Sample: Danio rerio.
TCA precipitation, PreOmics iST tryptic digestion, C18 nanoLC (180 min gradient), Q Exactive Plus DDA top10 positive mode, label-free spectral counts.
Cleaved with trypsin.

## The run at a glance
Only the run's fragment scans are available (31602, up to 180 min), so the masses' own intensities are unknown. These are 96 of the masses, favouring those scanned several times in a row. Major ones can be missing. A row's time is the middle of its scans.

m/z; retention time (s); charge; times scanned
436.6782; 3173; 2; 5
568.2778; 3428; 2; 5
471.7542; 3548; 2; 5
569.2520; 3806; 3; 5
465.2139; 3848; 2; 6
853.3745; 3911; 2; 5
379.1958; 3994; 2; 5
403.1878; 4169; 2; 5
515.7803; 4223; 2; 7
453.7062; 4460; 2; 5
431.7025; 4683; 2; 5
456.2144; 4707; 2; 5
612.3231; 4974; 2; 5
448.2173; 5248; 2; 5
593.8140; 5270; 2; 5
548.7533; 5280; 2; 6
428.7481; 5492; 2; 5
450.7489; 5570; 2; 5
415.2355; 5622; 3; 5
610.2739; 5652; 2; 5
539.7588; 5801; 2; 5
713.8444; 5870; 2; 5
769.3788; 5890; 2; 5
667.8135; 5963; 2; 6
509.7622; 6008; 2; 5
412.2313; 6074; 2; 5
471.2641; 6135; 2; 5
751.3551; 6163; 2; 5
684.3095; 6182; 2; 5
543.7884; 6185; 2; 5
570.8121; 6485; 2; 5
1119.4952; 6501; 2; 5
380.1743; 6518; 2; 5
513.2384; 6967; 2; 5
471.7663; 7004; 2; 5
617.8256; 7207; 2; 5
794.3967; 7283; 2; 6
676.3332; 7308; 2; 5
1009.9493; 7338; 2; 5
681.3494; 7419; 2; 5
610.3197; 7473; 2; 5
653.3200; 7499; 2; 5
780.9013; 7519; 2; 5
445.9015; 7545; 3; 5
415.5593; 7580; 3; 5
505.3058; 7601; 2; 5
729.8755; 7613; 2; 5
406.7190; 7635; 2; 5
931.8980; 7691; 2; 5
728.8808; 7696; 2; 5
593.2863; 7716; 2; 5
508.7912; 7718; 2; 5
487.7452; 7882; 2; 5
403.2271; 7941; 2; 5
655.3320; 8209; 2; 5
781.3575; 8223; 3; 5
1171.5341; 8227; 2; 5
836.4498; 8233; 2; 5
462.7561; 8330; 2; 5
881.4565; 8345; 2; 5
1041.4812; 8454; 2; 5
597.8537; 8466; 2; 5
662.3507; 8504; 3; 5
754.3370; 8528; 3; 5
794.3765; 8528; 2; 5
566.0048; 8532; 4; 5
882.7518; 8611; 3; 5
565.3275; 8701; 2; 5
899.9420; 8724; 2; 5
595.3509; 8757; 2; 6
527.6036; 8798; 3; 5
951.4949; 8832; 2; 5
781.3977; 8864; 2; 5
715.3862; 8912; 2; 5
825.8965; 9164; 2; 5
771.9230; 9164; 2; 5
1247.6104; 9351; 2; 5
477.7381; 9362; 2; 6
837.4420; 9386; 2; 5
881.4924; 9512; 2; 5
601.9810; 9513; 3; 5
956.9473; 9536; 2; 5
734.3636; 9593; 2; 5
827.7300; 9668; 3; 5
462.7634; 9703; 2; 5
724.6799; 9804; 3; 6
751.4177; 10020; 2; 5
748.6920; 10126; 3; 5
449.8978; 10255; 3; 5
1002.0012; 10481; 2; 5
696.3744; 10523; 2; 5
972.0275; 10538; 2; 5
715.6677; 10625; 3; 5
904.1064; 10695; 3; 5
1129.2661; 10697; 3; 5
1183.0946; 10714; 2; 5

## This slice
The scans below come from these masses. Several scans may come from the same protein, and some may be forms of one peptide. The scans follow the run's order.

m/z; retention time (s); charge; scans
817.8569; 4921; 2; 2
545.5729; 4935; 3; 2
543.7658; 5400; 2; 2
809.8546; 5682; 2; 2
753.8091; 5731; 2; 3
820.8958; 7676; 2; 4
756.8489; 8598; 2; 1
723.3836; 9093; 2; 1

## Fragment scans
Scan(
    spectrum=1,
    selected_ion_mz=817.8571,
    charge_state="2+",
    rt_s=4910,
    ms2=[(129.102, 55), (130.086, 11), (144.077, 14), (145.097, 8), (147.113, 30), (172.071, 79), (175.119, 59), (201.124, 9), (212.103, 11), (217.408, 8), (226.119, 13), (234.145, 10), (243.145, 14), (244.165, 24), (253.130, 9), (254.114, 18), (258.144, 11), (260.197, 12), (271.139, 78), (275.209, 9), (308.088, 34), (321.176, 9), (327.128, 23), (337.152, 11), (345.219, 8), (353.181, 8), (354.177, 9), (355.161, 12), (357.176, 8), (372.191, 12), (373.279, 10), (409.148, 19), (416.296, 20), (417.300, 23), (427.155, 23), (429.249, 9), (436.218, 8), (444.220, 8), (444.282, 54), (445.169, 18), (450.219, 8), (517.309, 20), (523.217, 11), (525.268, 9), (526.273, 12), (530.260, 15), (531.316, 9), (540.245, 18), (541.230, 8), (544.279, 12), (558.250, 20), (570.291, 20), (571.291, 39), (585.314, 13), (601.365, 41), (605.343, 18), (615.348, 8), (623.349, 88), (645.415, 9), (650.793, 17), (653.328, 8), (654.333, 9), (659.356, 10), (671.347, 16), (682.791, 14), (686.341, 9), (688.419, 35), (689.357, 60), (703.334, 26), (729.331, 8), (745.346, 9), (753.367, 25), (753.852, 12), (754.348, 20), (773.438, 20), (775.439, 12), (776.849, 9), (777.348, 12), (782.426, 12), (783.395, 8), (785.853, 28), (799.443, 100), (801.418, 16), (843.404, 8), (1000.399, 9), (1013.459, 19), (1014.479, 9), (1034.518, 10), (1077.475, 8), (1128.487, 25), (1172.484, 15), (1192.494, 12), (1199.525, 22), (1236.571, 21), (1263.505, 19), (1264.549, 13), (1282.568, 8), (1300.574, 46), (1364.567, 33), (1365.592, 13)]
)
Peptide matches:
  NGVTADSM[Oxidation]EEM[Oxidation]YKK (prob. 99%)
Source protein: Large ribosomal subunit protein uL18 (rpl5b, Q6IQB1)
Peak labels: 129.102 (y1-H2O) | 130.086 (y1-NH3) | 144.077 (a2) | 147.113 (y1) | 172.071 (b2) | 243.145 (a3) | 253.130 (b3-H2O) | 254.114 (b3-NH3) | 258.144 (internal GVT) | 271.139 (b3) | 275.209 (y2) | 354.177 (b4-H2O) | 355.161 (b4-NH3) | 372.191 (b4) | 530.260 (a6) | 540.245 (b6-H2O) | 541.230 (b6-NH3) | 558.250 (b6) | 585.314 (y4) | 650.793 (y11-CH4SO(2+)) | 682.791 (y11(2+)) | 785.853 (precursor-CH4SO(2+)) | 843.404 (y6) | 1013.459 (y8-CH4SO) | 1077.475 (y8) | 1128.487 (y9-CH4SO) | 1192.494 (y9) | 1199.525 (y10-CH4SO) | 1263.505 (y10) | 1300.574 (y11-CH4SO) | 1364.567 (y11)

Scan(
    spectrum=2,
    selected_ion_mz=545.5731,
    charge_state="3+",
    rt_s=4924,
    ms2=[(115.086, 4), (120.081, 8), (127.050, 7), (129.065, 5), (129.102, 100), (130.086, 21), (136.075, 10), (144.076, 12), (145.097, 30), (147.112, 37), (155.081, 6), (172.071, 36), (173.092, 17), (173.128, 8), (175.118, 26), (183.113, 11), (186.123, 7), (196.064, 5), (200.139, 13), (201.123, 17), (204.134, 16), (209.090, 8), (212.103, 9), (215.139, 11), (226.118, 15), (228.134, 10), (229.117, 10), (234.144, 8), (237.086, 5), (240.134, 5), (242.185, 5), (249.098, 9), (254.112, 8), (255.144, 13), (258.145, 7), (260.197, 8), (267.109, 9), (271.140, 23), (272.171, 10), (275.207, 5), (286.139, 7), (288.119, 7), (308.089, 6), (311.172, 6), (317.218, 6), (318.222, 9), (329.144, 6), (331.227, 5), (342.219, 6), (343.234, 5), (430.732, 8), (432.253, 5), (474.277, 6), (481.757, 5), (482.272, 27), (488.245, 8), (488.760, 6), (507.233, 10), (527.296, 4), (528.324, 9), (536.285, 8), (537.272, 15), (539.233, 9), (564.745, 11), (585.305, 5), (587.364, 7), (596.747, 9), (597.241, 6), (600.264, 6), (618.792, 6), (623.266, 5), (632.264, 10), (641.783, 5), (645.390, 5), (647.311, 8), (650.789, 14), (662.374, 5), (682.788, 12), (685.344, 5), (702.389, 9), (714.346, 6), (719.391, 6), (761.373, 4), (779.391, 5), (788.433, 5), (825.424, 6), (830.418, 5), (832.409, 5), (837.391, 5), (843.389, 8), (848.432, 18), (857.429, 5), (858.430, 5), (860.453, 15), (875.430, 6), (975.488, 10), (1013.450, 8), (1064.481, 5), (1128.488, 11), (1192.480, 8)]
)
Same neutral mass as scan 1, in a different charge state and at about the same time. Recurring here: that scan's b2, b3, y1, y2, y4, y6, y9 and y11(2+).
Peptide matches:
  NGVTADSM[Oxidation]EEM[Oxidation]YKK (prob. 99%)
Source protein: Large ribosomal subunit protein uL18 (rpl5b, Q6IQB1)
Peak labels: 129.102 (y1-H2O) | 130.086 (y1-NH3) | 136.075 (imm Y) | 144.076 (a2) | 147.112 (y1) | 172.071 (b2) | 240.134 (internal GVT-H2O) | 254.112 (b3-NH3) | 258.145 (internal GVT) | 271.140 (b3) | 275.207 (y2) | 288.119 (internal TAD) | 507.233 (y8-CH4SO(2+)) | 539.233 (y8(2+)) | 564.745 (y9-CH4SO(2+)) | 585.305 (y4) | 596.747 (y9(2+)) | 600.264 (y10-CH4SO(2+)) | 632.264 (y10(2+)) | 650.789 (y11-CH4SO(2+)) | 682.788 (y11(2+)) | 714.346 (y5) | 779.391 (y6-CH4SO) | 843.389 (y6) | 1128.488 (y9-CH4SO) | 1192.480 (y9)

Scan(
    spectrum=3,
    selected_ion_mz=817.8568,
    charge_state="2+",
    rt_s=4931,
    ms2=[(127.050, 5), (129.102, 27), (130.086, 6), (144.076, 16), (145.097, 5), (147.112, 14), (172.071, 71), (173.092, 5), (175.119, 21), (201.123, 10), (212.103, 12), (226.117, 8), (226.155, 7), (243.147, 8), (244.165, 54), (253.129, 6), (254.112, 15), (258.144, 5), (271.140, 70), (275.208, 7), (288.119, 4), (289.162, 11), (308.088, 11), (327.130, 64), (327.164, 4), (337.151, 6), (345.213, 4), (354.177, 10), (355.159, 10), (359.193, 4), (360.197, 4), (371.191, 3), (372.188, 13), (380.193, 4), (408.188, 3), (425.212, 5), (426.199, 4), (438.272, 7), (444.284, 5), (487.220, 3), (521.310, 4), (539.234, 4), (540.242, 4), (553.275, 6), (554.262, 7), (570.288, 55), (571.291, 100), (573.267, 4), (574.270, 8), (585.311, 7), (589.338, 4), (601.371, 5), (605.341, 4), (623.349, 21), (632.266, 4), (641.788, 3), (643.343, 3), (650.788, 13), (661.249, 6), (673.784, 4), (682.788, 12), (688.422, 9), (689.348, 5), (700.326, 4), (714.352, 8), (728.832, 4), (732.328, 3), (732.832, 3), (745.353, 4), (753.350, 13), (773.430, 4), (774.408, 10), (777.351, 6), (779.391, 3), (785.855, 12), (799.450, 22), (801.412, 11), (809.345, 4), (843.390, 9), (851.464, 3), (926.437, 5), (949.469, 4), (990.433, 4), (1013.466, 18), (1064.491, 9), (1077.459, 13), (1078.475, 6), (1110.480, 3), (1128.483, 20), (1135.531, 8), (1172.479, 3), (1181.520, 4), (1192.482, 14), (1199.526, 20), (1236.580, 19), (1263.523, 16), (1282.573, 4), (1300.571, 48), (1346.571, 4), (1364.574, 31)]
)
The same precursor as scan 1 and at about the same time. The peaks in common include that scan's y2, y4, y6, y8, y9, y10, y11 and y11(2+).
Peptide matches:
  NGVTADSM[Oxidation]EEM[Oxidation]YKK (prob. 99%)
Source protein: Large ribosomal subunit protein uL18 (rpl5b, Q6IQB1)
Peak labels: 129.102 (y1-H2O) | 130.086 (y1-NH3) | 144.076 (a2) | 147.112 (y1) | 172.071 (b2) | 243.147 (a3) | 253.129 (b3-H2O) | 254.112 (b3-NH3) | 258.144 (internal GVT) | 271.140 (b3) | 275.208 (y2) | 288.119 (internal TAD) | 354.177 (b4-H2O) | 355.159 (b4-NH3) | 372.188 (b4) | 425.212 (b5-H2O) | 426.199 (b5-NH3) | 438.272 (y3) | 521.310 (y4-CH4SO) | 539.234 (y8(2+)) | 540.242 (b6-H2O) | 585.311 (y4) | 632.266 (y10(2+)) | 650.788 (y11-CH4SO(2+)) | 673.784 (y11-H2O(2+)) | 682.788 (y11(2+)) | 700.326 (y12-CH4SO(2+)) | 714.352 (y5) | 732.328 (y12(2+)) | 732.832 (y12(2+) M+1) | 779.391 (y6-CH4SO) | 785.855 (precursor-CH4SO(2+)) | 809.345 (precursor-NH3(2+)) | 843.390 (y6) | 990.433 (y7) | 1013.466 (y8-CH4SO) | 1077.459 (y8) | 1128.483 (y9-CH4SO) | 1192.482 (y9) | 1199.526 (y10-CH4SO) | 1263.523 (y10) | 1300.571 (y11-CH4SO) | 1346.571 (y11-H2O) | 1364.574 (y11)

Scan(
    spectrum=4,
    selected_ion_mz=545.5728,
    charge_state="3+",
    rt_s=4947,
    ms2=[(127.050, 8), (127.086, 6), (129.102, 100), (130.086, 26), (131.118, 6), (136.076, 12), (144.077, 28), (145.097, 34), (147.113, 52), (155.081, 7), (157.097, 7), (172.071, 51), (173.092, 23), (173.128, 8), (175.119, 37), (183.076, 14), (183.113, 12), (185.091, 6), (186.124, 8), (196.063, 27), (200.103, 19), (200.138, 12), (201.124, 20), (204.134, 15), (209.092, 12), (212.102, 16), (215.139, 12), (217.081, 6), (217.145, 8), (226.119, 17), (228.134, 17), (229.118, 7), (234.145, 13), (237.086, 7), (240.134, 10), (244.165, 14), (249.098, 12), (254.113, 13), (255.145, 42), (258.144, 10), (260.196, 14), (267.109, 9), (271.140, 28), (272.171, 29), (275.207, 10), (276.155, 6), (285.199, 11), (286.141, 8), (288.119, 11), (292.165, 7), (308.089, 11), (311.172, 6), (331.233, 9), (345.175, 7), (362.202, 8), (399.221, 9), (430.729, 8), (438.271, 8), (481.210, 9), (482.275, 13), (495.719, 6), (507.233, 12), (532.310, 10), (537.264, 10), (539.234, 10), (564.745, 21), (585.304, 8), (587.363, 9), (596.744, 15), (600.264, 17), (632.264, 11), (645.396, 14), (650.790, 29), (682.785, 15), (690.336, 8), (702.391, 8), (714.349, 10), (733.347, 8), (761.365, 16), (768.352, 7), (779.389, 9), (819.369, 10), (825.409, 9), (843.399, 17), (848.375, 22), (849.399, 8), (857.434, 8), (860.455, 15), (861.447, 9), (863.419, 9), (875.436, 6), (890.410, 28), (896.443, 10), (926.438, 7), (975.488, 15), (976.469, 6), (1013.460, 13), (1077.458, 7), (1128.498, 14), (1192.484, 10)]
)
The same precursor as scan 2 and at about the same time. Recurring here: scan 2's y2, y4, y5, y8(2+), y9, y9(2+), y10(2+) and y11(2+).
Peptide matches:
  NGVTADSM[Oxidation]EEM[Oxidation]YKK (prob. 99%)
Source protein: Large ribosomal subunit protein uL18 (rpl5b, Q6IQB1)
Peak labels: 129.102 (y1-H2O) | 130.086 (y1-NH3) | 136.076 (imm Y) | 144.077 (a2) | 147.113 (y1) | 172.071 (b2) | 240.134 (internal GVT-H2O) | 254.113 (b3-NH3) | 258.144 (internal GVT) | 271.140 (b3) | 275.207 (y2) | 288.119 (internal TAD) | 438.271 (y3) | 495.719 (y7(2+)) | 507.233 (y8-CH4SO(2+)) | 539.234 (y8(2+)) | 564.745 (y9-CH4SO(2+)) | 585.304 (y4) | 596.744 (y9(2+)) | 600.264 (y10-CH4SO(2+)) | 632.264 (y10(2+)) | 650.790 (y11-CH4SO(2+)) | 682.785 (y11(2+)) | 714.349 (y5) | 779.389 (y6-CH4SO) | 1013.460 (y8-CH4SO) | 1077.458 (y8) | 1192.484 (y9)

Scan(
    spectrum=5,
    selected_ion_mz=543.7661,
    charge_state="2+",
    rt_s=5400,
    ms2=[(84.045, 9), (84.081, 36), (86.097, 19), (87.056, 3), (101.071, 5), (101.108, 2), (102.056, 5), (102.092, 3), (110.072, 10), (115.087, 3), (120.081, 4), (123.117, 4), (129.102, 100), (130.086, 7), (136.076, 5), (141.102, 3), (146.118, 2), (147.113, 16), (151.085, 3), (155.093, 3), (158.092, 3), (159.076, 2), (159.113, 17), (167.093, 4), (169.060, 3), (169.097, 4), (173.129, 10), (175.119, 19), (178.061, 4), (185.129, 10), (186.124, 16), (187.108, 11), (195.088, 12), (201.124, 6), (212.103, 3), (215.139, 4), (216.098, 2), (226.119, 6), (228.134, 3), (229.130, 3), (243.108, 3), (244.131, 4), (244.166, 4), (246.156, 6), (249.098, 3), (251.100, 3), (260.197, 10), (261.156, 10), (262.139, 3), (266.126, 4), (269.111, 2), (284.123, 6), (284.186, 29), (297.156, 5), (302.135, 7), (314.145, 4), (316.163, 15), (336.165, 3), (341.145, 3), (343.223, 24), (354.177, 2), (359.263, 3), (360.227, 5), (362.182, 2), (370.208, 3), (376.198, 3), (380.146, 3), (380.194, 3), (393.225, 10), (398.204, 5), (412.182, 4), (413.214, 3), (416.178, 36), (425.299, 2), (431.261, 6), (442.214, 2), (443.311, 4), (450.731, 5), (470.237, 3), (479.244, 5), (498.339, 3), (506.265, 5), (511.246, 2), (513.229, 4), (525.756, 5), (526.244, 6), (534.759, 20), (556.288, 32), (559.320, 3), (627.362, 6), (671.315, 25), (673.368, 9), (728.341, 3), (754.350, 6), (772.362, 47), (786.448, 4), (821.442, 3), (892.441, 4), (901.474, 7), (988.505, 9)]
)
Peptide matches:
  EGKTDYFAR (prob. 99%)
Source protein: Large ribosomal subunit protein uL18 (rpl5b, Q6IQB1)
Peak labels: 84.045 (imm E-H2O) | 84.081 (imm K-NH3) | 101.108 (imm K) | 102.056 (a1) | 120.081 (imm F) | 136.076 (imm Y) | 158.092 (y1-NH3) | 159.076 (a2) | 169.060 (b2-H2O) | 175.119 (y1) | 229.130 (y2-NH3) | 246.156 (y2) | 266.126 (b5(2+)) | 297.156 (b3-H2O) | 336.165 (y5(2+)) | 376.198 (y3-NH3) | 380.146 (internal TDY) | 393.225 (y3) | 398.204 (b4-H2O) | 412.182 (b7-H2O(2+)) | 442.214 (y7-NH3(2+)) | 450.731 (y7(2+)) | 470.237 (y8-H2O(2+)) | 479.244 (y8(2+)) | 513.229 (b5-H2O) | 534.759 (precursor-H2O(2+)) | 556.288 (y4) | 671.315 (y5) | 754.350 (y6-H2O) | 772.362 (y6)
Probable second peptide in the scan: VSDLNQAVNK/2 at m/z 544.29, with 147.113 (y1) | 187.108 (b2) | 261.156 (y2) | 302.135 (b3) | 360.227 (y3) | 431.261 (y4) | 559.320 (y5) | 673.368 (y6) | 786.448 (y7) | 901.474 (y8) | 988.505 (y9)

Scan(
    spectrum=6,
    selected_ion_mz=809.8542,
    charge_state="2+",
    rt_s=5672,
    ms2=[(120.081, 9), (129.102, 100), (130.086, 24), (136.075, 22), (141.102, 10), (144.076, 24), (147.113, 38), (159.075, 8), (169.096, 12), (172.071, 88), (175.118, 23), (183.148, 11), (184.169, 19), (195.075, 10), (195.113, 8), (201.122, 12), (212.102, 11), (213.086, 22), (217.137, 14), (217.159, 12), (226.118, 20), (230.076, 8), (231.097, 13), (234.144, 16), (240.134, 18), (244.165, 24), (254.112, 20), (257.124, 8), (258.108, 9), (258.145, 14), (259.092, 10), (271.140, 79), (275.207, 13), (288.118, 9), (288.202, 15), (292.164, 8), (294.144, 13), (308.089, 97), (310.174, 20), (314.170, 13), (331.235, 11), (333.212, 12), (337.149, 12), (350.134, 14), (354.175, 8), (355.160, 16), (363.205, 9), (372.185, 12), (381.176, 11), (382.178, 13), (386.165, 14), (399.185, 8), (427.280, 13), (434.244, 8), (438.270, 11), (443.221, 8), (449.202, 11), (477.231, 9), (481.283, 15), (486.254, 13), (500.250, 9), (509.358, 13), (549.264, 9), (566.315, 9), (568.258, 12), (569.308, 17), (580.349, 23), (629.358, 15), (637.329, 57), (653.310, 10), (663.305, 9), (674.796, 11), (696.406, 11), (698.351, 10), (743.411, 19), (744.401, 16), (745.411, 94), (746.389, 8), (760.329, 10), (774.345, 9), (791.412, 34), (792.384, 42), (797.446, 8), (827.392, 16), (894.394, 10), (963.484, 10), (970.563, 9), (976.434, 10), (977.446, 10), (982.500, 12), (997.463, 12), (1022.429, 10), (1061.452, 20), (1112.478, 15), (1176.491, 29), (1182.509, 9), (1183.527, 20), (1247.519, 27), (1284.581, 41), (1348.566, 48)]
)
Against scan 4, the neutral mass is about 16.00 Da lighter. Recurring here: that scan's b2, b3, y1, y2 and y3. Moved by the same mass, divided by the ion's charge: that scan's y4 to 569.308, y5 to 698.351, y8 to 1061.452, y9 to 1176.491, y11(2+) to 674.796.
Peptide matches:
  NGVTADSM[Oxidation]EEMYKK (prob. 90%)
Source protein: Large ribosomal subunit protein uL18 (rpl5b, Q6IQB1)
Peak labels: 129.102 (y1-H2O) | 130.086 (y1-NH3) | 136.075 (imm Y) | 144.076 (a2) | 147.113 (y1) | 172.071 (b2) | 240.134 (internal GVT-H2O) | 254.112 (b3-NH3) | 258.145 (internal GVT) | 271.140 (b3) | 275.207 (y2) | 288.118 (internal TAD) | 354.175 (b4-H2O) | 355.160 (b4-NH3) | 372.185 (b4) | 438.270 (y3) | 443.221 (b5) | 569.308 (y4) | 674.796 (y11(2+)) | 698.351 (y5) | 827.392 (y6) | 997.463 (y8-CH4SO) | 1061.452 (y8) | 1176.491 (y9) | 1183.527 (y10-CH4SO) | 1247.519 (y10) | 1284.581 (y11-CH4SO) | 1348.566 (y11)

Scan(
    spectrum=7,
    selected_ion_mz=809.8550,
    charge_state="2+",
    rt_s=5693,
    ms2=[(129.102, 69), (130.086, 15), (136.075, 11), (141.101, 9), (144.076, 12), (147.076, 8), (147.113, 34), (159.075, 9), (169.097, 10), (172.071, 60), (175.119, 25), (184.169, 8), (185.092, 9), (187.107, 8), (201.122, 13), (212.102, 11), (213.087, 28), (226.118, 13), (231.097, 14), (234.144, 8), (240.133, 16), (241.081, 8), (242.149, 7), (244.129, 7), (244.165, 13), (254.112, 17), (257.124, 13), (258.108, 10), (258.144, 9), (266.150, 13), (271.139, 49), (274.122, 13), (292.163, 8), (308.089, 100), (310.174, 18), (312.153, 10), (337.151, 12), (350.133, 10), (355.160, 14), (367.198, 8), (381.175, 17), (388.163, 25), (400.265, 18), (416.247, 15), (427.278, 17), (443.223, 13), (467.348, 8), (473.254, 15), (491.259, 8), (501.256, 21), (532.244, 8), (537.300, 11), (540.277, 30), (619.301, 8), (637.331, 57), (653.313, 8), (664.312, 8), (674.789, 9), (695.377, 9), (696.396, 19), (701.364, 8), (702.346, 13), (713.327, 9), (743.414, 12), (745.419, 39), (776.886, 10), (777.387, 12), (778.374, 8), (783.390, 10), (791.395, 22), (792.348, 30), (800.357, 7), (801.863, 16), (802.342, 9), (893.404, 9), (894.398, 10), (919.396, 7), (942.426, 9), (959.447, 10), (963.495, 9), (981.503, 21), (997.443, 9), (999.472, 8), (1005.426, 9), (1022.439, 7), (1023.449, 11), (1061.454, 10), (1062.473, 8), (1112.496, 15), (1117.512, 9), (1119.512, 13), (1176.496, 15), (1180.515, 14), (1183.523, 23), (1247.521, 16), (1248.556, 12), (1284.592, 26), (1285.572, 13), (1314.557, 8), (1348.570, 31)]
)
The same precursor as scan 6 and at about the same time. A modification may sit on another residue here, which would move the fragments between the two sites. Recurring here: scan 6's b3, b5, y1, y8, y9, y10, y11 and y11(2+).
Peptide matches:
  NGVTADSMEEM[Oxidation]YKK (prob. 50%)
  NGVTADSM[Oxidation]EEMYKK (prob. 35%)
Source protein: Large ribosomal subunit protein uL18 (rpl5b, Q6IQB1)
Peak labels, assuming the first: 129.102 (y1-H2O) | 130.086 (y1-NH3) | 136.075 (imm Y) | 144.076 (a2) | 147.113 (y1) | 172.071 (b2) | 254.112 (b3-NH3) | 271.139 (b3) | 355.160 (b4-NH3) | 443.223 (b5) | 674.789 (y11(2+)) | 1061.454 (y8) | 1112.496 (y9-CH4SO) | 1176.496 (y9) | 1183.523 (y10-CH4SO) | 1247.521 (y10) | 1348.570 (y11)

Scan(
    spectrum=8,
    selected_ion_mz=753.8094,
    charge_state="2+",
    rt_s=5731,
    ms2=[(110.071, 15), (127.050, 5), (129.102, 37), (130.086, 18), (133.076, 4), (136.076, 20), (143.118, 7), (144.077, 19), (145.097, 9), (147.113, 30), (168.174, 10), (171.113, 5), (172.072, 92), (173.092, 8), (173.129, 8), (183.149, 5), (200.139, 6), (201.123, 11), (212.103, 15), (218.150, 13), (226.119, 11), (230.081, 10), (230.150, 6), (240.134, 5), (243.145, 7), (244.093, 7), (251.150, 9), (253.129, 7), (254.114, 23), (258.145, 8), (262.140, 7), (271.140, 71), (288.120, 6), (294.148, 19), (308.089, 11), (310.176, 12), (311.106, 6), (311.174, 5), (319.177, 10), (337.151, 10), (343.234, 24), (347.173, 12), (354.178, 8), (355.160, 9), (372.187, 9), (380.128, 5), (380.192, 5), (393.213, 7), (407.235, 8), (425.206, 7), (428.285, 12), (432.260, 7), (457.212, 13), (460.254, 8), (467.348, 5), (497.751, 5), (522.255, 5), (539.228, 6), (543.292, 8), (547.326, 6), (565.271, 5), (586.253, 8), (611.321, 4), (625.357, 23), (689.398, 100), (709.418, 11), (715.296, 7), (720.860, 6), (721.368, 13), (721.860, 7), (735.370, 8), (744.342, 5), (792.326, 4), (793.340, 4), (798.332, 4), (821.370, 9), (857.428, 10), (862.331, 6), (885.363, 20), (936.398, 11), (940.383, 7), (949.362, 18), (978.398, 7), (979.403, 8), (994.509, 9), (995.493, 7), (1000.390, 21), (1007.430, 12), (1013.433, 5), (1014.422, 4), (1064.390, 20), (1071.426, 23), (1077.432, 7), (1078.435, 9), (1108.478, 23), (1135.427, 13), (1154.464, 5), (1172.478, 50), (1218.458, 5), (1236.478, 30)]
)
Relative to scan 6, this peptide measures about 112.09 Da lighter. Recurring here: scan 6's b2, b3, b4 and y1. Moved by the same mass: scan 6's y4 to 457.212 (y3 here), y5 to 586.253 (y4 here), y6 to 715.296 (y5 here), y8 to 949.362 (y7 here), y9 to 1064.390 (y8 here).
Peptide matches:
  NGVTADSM[Oxidation]EEM[Oxidation]YK (prob. 99%)
Source protein: Large ribosomal subunit protein uL18 (rpl5b, Q6IQB1)
Peak labels: 129.102 (y1-H2O) | 130.086 (y1-NH3) | 136.076 (imm Y) | 144.077 (a2) | 147.113 (y1) | 172.072 (b2) | 240.134 (internal GVT-H2O) | 243.145 (a3) | 253.129 (b3-H2O) | 254.114 (b3-NH3) | 258.145 (internal GVT) | 271.140 (b3) | 288.120 (internal TAD) | 310.176 (y2) | 354.178 (b4-H2O) | 355.160 (b4-NH3) | 372.187 (b4) | 393.213 (y3-CH4SO) | 457.212 (y3) | 522.255 (y4-CH4SO) | 586.253 (y4) | 715.296 (y5) | 792.326 (b8) | 798.332 (y6-CH4SO) | 862.331 (y6) | 885.363 (y7-CH4SO) | 949.362 (y7) | 1000.390 (y8-CH4SO) | 1064.390 (y8) | 1071.426 (y9-CH4SO) | 1135.427 (y9) | 1172.478 (y10-CH4SO) | 1218.458 (y10-H2O) | 1236.478 (y10)

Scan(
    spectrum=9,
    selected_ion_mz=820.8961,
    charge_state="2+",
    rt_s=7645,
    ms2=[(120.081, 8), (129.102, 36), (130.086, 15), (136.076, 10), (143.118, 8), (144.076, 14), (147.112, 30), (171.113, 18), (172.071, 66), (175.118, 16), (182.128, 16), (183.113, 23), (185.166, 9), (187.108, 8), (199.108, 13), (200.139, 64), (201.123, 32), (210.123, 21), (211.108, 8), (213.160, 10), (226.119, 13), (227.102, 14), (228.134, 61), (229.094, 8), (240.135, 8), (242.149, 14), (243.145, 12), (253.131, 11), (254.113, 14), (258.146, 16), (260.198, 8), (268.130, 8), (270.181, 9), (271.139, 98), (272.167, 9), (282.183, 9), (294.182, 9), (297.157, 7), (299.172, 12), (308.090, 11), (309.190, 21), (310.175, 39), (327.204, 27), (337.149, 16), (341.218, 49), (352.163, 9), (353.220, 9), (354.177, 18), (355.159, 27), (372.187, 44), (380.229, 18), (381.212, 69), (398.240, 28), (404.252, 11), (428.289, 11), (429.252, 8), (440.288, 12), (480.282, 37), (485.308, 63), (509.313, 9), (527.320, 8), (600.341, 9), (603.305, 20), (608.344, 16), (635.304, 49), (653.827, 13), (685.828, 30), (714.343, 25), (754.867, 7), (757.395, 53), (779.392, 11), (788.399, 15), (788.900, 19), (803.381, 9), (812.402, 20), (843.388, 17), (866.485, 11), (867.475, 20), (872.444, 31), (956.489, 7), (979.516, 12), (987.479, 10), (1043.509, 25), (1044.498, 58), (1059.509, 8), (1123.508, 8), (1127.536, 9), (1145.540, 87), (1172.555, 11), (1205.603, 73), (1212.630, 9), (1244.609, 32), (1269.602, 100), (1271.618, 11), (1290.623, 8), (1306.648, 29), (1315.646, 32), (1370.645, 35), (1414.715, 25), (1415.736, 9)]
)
Peptide matches:
  NGVTPESIEEM[Oxidation]YKK (prob. 98%)
Source protein: a variant or close relative of Large ribosomal subunit protein uL18 (rpl5b, Q6IQB1)
Peak labels: 129.102 (y1-H2O) | 130.086 (y1-NH3) | 136.076 (imm Y) | 144.076 (a2) | 147.112 (y1) | 172.071 (b2) | 240.135 (internal GVT-H2O) | 243.145 (a3) | 253.131 (b3-H2O) | 254.113 (b3-NH3) | 258.146 (internal GVT) | 271.139 (b3) | 354.177 (b4-H2O) | 355.159 (b4-NH3) | 372.187 (b4) | 603.305 (y10-CH4SO(2+)) | 635.304 (y10(2+)) | 653.827 (y11-CH4SO(2+)) | 685.828 (y11(2+)) | 714.343 (y5) | 754.867 (y13-H2O(2+)) | 779.392 (y6-CH4SO) | 788.900 (precursor-CH4SO(2+)) | 843.388 (y6) | 1043.509 (y8) | 1172.555 (y9) | 1205.603 (y10-CH4SO) | 1269.602 (y10) | 1306.648 (y11-CH4SO) | 1370.645 (y11)
Probable second peptide in the scan: QVVAVTGDGTNDGPALK/2 at m/z 821.43, with 228.134 (b2) | 260.198 (y2) | 327.204 (b3) | 398.240 (b4) | 428.289 (y4) | 485.308 (y5) | 872.444 (y9) | 1044.498 (y11) | 1145.540 (y12) | 1244.609 (y13) | 1315.646 (y14) | 1414.715 (y15)

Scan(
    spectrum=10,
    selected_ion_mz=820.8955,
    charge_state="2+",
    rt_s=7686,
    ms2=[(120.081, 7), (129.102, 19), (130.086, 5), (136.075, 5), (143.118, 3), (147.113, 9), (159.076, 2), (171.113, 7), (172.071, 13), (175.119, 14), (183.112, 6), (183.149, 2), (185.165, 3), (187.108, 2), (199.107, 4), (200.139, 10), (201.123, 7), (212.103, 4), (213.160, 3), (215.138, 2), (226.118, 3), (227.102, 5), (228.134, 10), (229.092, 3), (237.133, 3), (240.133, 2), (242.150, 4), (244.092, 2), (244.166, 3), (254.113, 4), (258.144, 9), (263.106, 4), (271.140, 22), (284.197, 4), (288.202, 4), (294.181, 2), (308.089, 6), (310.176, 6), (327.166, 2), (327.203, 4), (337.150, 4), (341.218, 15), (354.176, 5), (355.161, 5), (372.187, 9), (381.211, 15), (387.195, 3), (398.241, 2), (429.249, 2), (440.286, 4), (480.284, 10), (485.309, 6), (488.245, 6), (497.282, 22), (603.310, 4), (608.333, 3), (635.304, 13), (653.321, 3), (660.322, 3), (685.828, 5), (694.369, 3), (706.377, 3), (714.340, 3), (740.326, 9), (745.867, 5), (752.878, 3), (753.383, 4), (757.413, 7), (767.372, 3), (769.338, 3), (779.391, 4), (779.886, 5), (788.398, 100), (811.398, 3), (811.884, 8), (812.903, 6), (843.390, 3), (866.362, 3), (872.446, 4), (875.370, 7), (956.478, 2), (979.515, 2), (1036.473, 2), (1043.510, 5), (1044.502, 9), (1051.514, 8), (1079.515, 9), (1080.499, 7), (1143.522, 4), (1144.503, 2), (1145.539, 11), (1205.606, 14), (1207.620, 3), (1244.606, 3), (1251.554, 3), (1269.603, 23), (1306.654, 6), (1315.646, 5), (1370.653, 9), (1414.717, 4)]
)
The same precursor as scan 9. Recurring here: that scan's b4, y1, y6, y8, y10, y10(2+), y11 and y11(2+).
Peptide matches:
  NGVTPESIEEM[Oxidation]YKK (prob. 98%)
Source protein: a variant or close relative of Large ribosomal subunit protein uL18 (rpl5b, Q6IQB1)
Peak labels: 129.102 (y1-H2O) | 130.086 (y1-NH3) | 136.075 (imm Y) | 147.113 (y1) | 172.071 (b2) | 240.133 (internal GVT-H2O) | 254.113 (b3-NH3) | 258.144 (internal GVT) | 271.140 (b3) | 354.176 (b4-H2O) | 355.161 (b4-NH3) | 372.187 (b4) | 603.310 (y10-CH4SO(2+)) | 635.304 (y10(2+)) | 685.828 (y11(2+)) | 779.391 (y6-CH4SO) | 811.884 (precursor-H2O(2+)) | 843.390 (y6) | 956.478 (y7) | 979.515 (y8-CH4SO) | 1043.510 (y8) | 1205.606 (y10-CH4SO) | 1269.603 (y10) | 1306.654 (y11-CH4SO) | 1370.653 (y11)
Probable second peptide in the scan: QVVAVTGDGTNDGPALK/2 at m/z 821.43, with 228.134 (b2) | 327.203 (b3) | 398.241 (b4) | 485.309 (y5) | 872.446 (y9) | 1145.539 (y12) | 1244.606 (y13) | 1315.646 (y14) | 1414.717 (y15)

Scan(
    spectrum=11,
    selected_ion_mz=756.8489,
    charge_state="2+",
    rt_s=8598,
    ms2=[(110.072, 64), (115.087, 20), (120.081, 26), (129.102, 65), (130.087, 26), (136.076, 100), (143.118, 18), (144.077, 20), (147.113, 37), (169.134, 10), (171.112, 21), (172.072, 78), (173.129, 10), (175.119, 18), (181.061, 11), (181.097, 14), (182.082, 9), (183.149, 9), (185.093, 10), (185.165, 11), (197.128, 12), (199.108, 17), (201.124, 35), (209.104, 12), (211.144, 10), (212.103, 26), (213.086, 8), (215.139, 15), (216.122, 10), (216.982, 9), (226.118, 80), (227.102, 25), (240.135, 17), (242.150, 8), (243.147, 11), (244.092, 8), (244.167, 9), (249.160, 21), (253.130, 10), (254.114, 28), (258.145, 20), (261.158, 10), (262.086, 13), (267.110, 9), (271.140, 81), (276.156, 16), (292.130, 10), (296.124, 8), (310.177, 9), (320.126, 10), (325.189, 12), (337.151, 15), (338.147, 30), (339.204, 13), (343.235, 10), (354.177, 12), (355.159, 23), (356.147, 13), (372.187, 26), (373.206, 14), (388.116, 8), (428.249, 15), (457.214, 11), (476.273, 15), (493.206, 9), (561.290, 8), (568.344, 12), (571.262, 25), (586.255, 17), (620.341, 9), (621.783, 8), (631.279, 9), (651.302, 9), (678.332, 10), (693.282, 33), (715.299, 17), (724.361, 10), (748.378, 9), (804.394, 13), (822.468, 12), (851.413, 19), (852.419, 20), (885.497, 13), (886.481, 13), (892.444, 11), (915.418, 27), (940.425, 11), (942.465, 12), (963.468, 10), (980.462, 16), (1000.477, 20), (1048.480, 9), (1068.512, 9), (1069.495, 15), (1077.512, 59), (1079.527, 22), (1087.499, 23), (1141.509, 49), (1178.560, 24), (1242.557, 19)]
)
Compared with scan 10, the neutral mass is about 128.09 Da lighter. Recurring here: that scan's b2, b3, b4 and y1. Moved by the same mass, divided by the ion's charge: that scan's y6 to 715.299 (y5 here), y8 to 915.418 (y7 here), y10 to 1141.509 (y9 here), y10(2+) to 571.262 (y9(2+) here), y11 to 1242.557 (y10 here).
Peptide matches:
  NGVTPESIEEM[Oxidation]YK (prob. 99%)
Source protein: a variant or close relative of Large ribosomal subunit protein uL18 (rpl5b, Q6IQB1)
Peak labels: 129.102 (y1-H2O) | 130.087 (y1-NH3) | 136.076 (imm Y) | 144.077 (a2) | 147.113 (y1) | 172.072 (b2) | 240.135 (internal GVT-H2O) | 243.147 (a3) | 253.130 (b3-H2O) | 254.114 (b3-NH3) | 258.145 (internal GVT) | 271.140 (b3) | 310.177 (y2) | 354.177 (b4-H2O) | 355.159 (b4-NH3) | 372.187 (b4) | 457.214 (y3) | 571.262 (y9(2+)) | 586.255 (y4) | 621.783 (y10(2+)) | 651.302 (y5-CH4SO) | 715.299 (y5) | 851.413 (y7-CH4SO) | 852.419 (y7-CH4SO M+1) | 915.418 (y7) | 980.462 (y8-CH4SO) | 1077.512 (y9-CH4SO) | 1141.509 (y9) | 1178.560 (y10-CH4SO) | 1242.557 (y10)

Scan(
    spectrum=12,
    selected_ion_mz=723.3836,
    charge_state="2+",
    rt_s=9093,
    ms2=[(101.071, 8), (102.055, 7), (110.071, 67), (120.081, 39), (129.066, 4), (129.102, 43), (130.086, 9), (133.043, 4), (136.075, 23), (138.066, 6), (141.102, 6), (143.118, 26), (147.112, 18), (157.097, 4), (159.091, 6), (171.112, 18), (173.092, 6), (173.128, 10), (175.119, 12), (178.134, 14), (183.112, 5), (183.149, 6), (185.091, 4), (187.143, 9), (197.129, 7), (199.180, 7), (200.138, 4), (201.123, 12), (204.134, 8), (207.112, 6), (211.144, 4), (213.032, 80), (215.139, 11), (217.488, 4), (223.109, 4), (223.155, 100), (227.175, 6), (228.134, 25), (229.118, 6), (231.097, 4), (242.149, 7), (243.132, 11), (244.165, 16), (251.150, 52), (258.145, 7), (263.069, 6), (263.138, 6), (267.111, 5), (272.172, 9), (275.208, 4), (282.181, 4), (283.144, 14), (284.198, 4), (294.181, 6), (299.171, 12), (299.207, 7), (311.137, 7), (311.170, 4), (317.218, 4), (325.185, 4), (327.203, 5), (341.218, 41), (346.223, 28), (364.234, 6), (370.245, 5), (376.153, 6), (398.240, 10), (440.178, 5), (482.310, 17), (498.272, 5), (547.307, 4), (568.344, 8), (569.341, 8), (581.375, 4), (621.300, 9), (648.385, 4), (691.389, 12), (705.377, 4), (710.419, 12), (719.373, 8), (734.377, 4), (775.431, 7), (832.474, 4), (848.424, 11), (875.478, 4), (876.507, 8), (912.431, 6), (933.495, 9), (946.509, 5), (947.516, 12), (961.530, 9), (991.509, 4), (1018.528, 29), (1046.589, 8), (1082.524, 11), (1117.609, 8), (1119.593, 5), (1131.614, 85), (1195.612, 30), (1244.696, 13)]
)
Peptide matches:
  HILGLNIAEYM[Oxidation]R (prob. 99%)
Source protein: Large ribosomal subunit protein uL18 (rpl5b, Q6IQB1)
Peak labels: 102.055 (imm E) | 110.071 (imm H) | 136.075 (imm Y) | 175.119 (y1) | 223.155 (a2) | 251.150 (b2) | 284.198 (internal ILG) | 299.171 (internal NIA) | 341.218 (internal LNI) | 346.223 (b3-H2O) | 364.234 (b3) | 621.300 (y5-CH4SO) | 648.385 (b6) | 734.377 (y6-CH4SO) | 848.424 (y7-CH4SO) | 912.431 (y7) | 1018.528 (y9-CH4SO) | 1082.524 (y9) | 1131.614 (y10-CH4SO) | 1195.612 (y10) | 1244.696 (y11-CH4SO)
Probable second peptide in the scan: AVGVAVATGVATEIGK/2 at m/z 721.91, with 147.112 (y1) | 171.112 (b2) | 204.134 (y2) | 228.134 (b3) | 317.218 (y3) | 327.203 (b4) | 398.240 (b5) | 547.307 (y5) | 568.344 (b7) | 875.478 (y9)

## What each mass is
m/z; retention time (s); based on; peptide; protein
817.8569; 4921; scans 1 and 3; NGVTADSM[Oxidation]EEM[Oxidation]YKK; rpl5b
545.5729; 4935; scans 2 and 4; NGVTADSM[Oxidation]EEM[Oxidation]YKK; rpl5b
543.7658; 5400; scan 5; EGKTDYFAR; rpl5b
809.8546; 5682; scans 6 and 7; NGVTADSM[Oxidation]EEMYKK; rpl5b
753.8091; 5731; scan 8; NGVTADSM[Oxidation]EEM[Oxidation]YK; rpl5b
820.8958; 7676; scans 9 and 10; NGVTPESIEEM[Oxidation]YKK; a variant or close relative of rpl5b
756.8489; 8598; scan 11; NGVTPESIEEM[Oxidation]YK; a variant or close relative of rpl5b
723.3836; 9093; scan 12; HILGLNIAEYM[Oxidation]R; rpl5b

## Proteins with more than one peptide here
- Scans 1, 2, 3, 4, 5, 6, 7, 8, 9, 10, 11 and 12: 6 peptides of Large ribosomal subunit protein uL18 (rpl5b, Q6IQB1) or of its close relatives.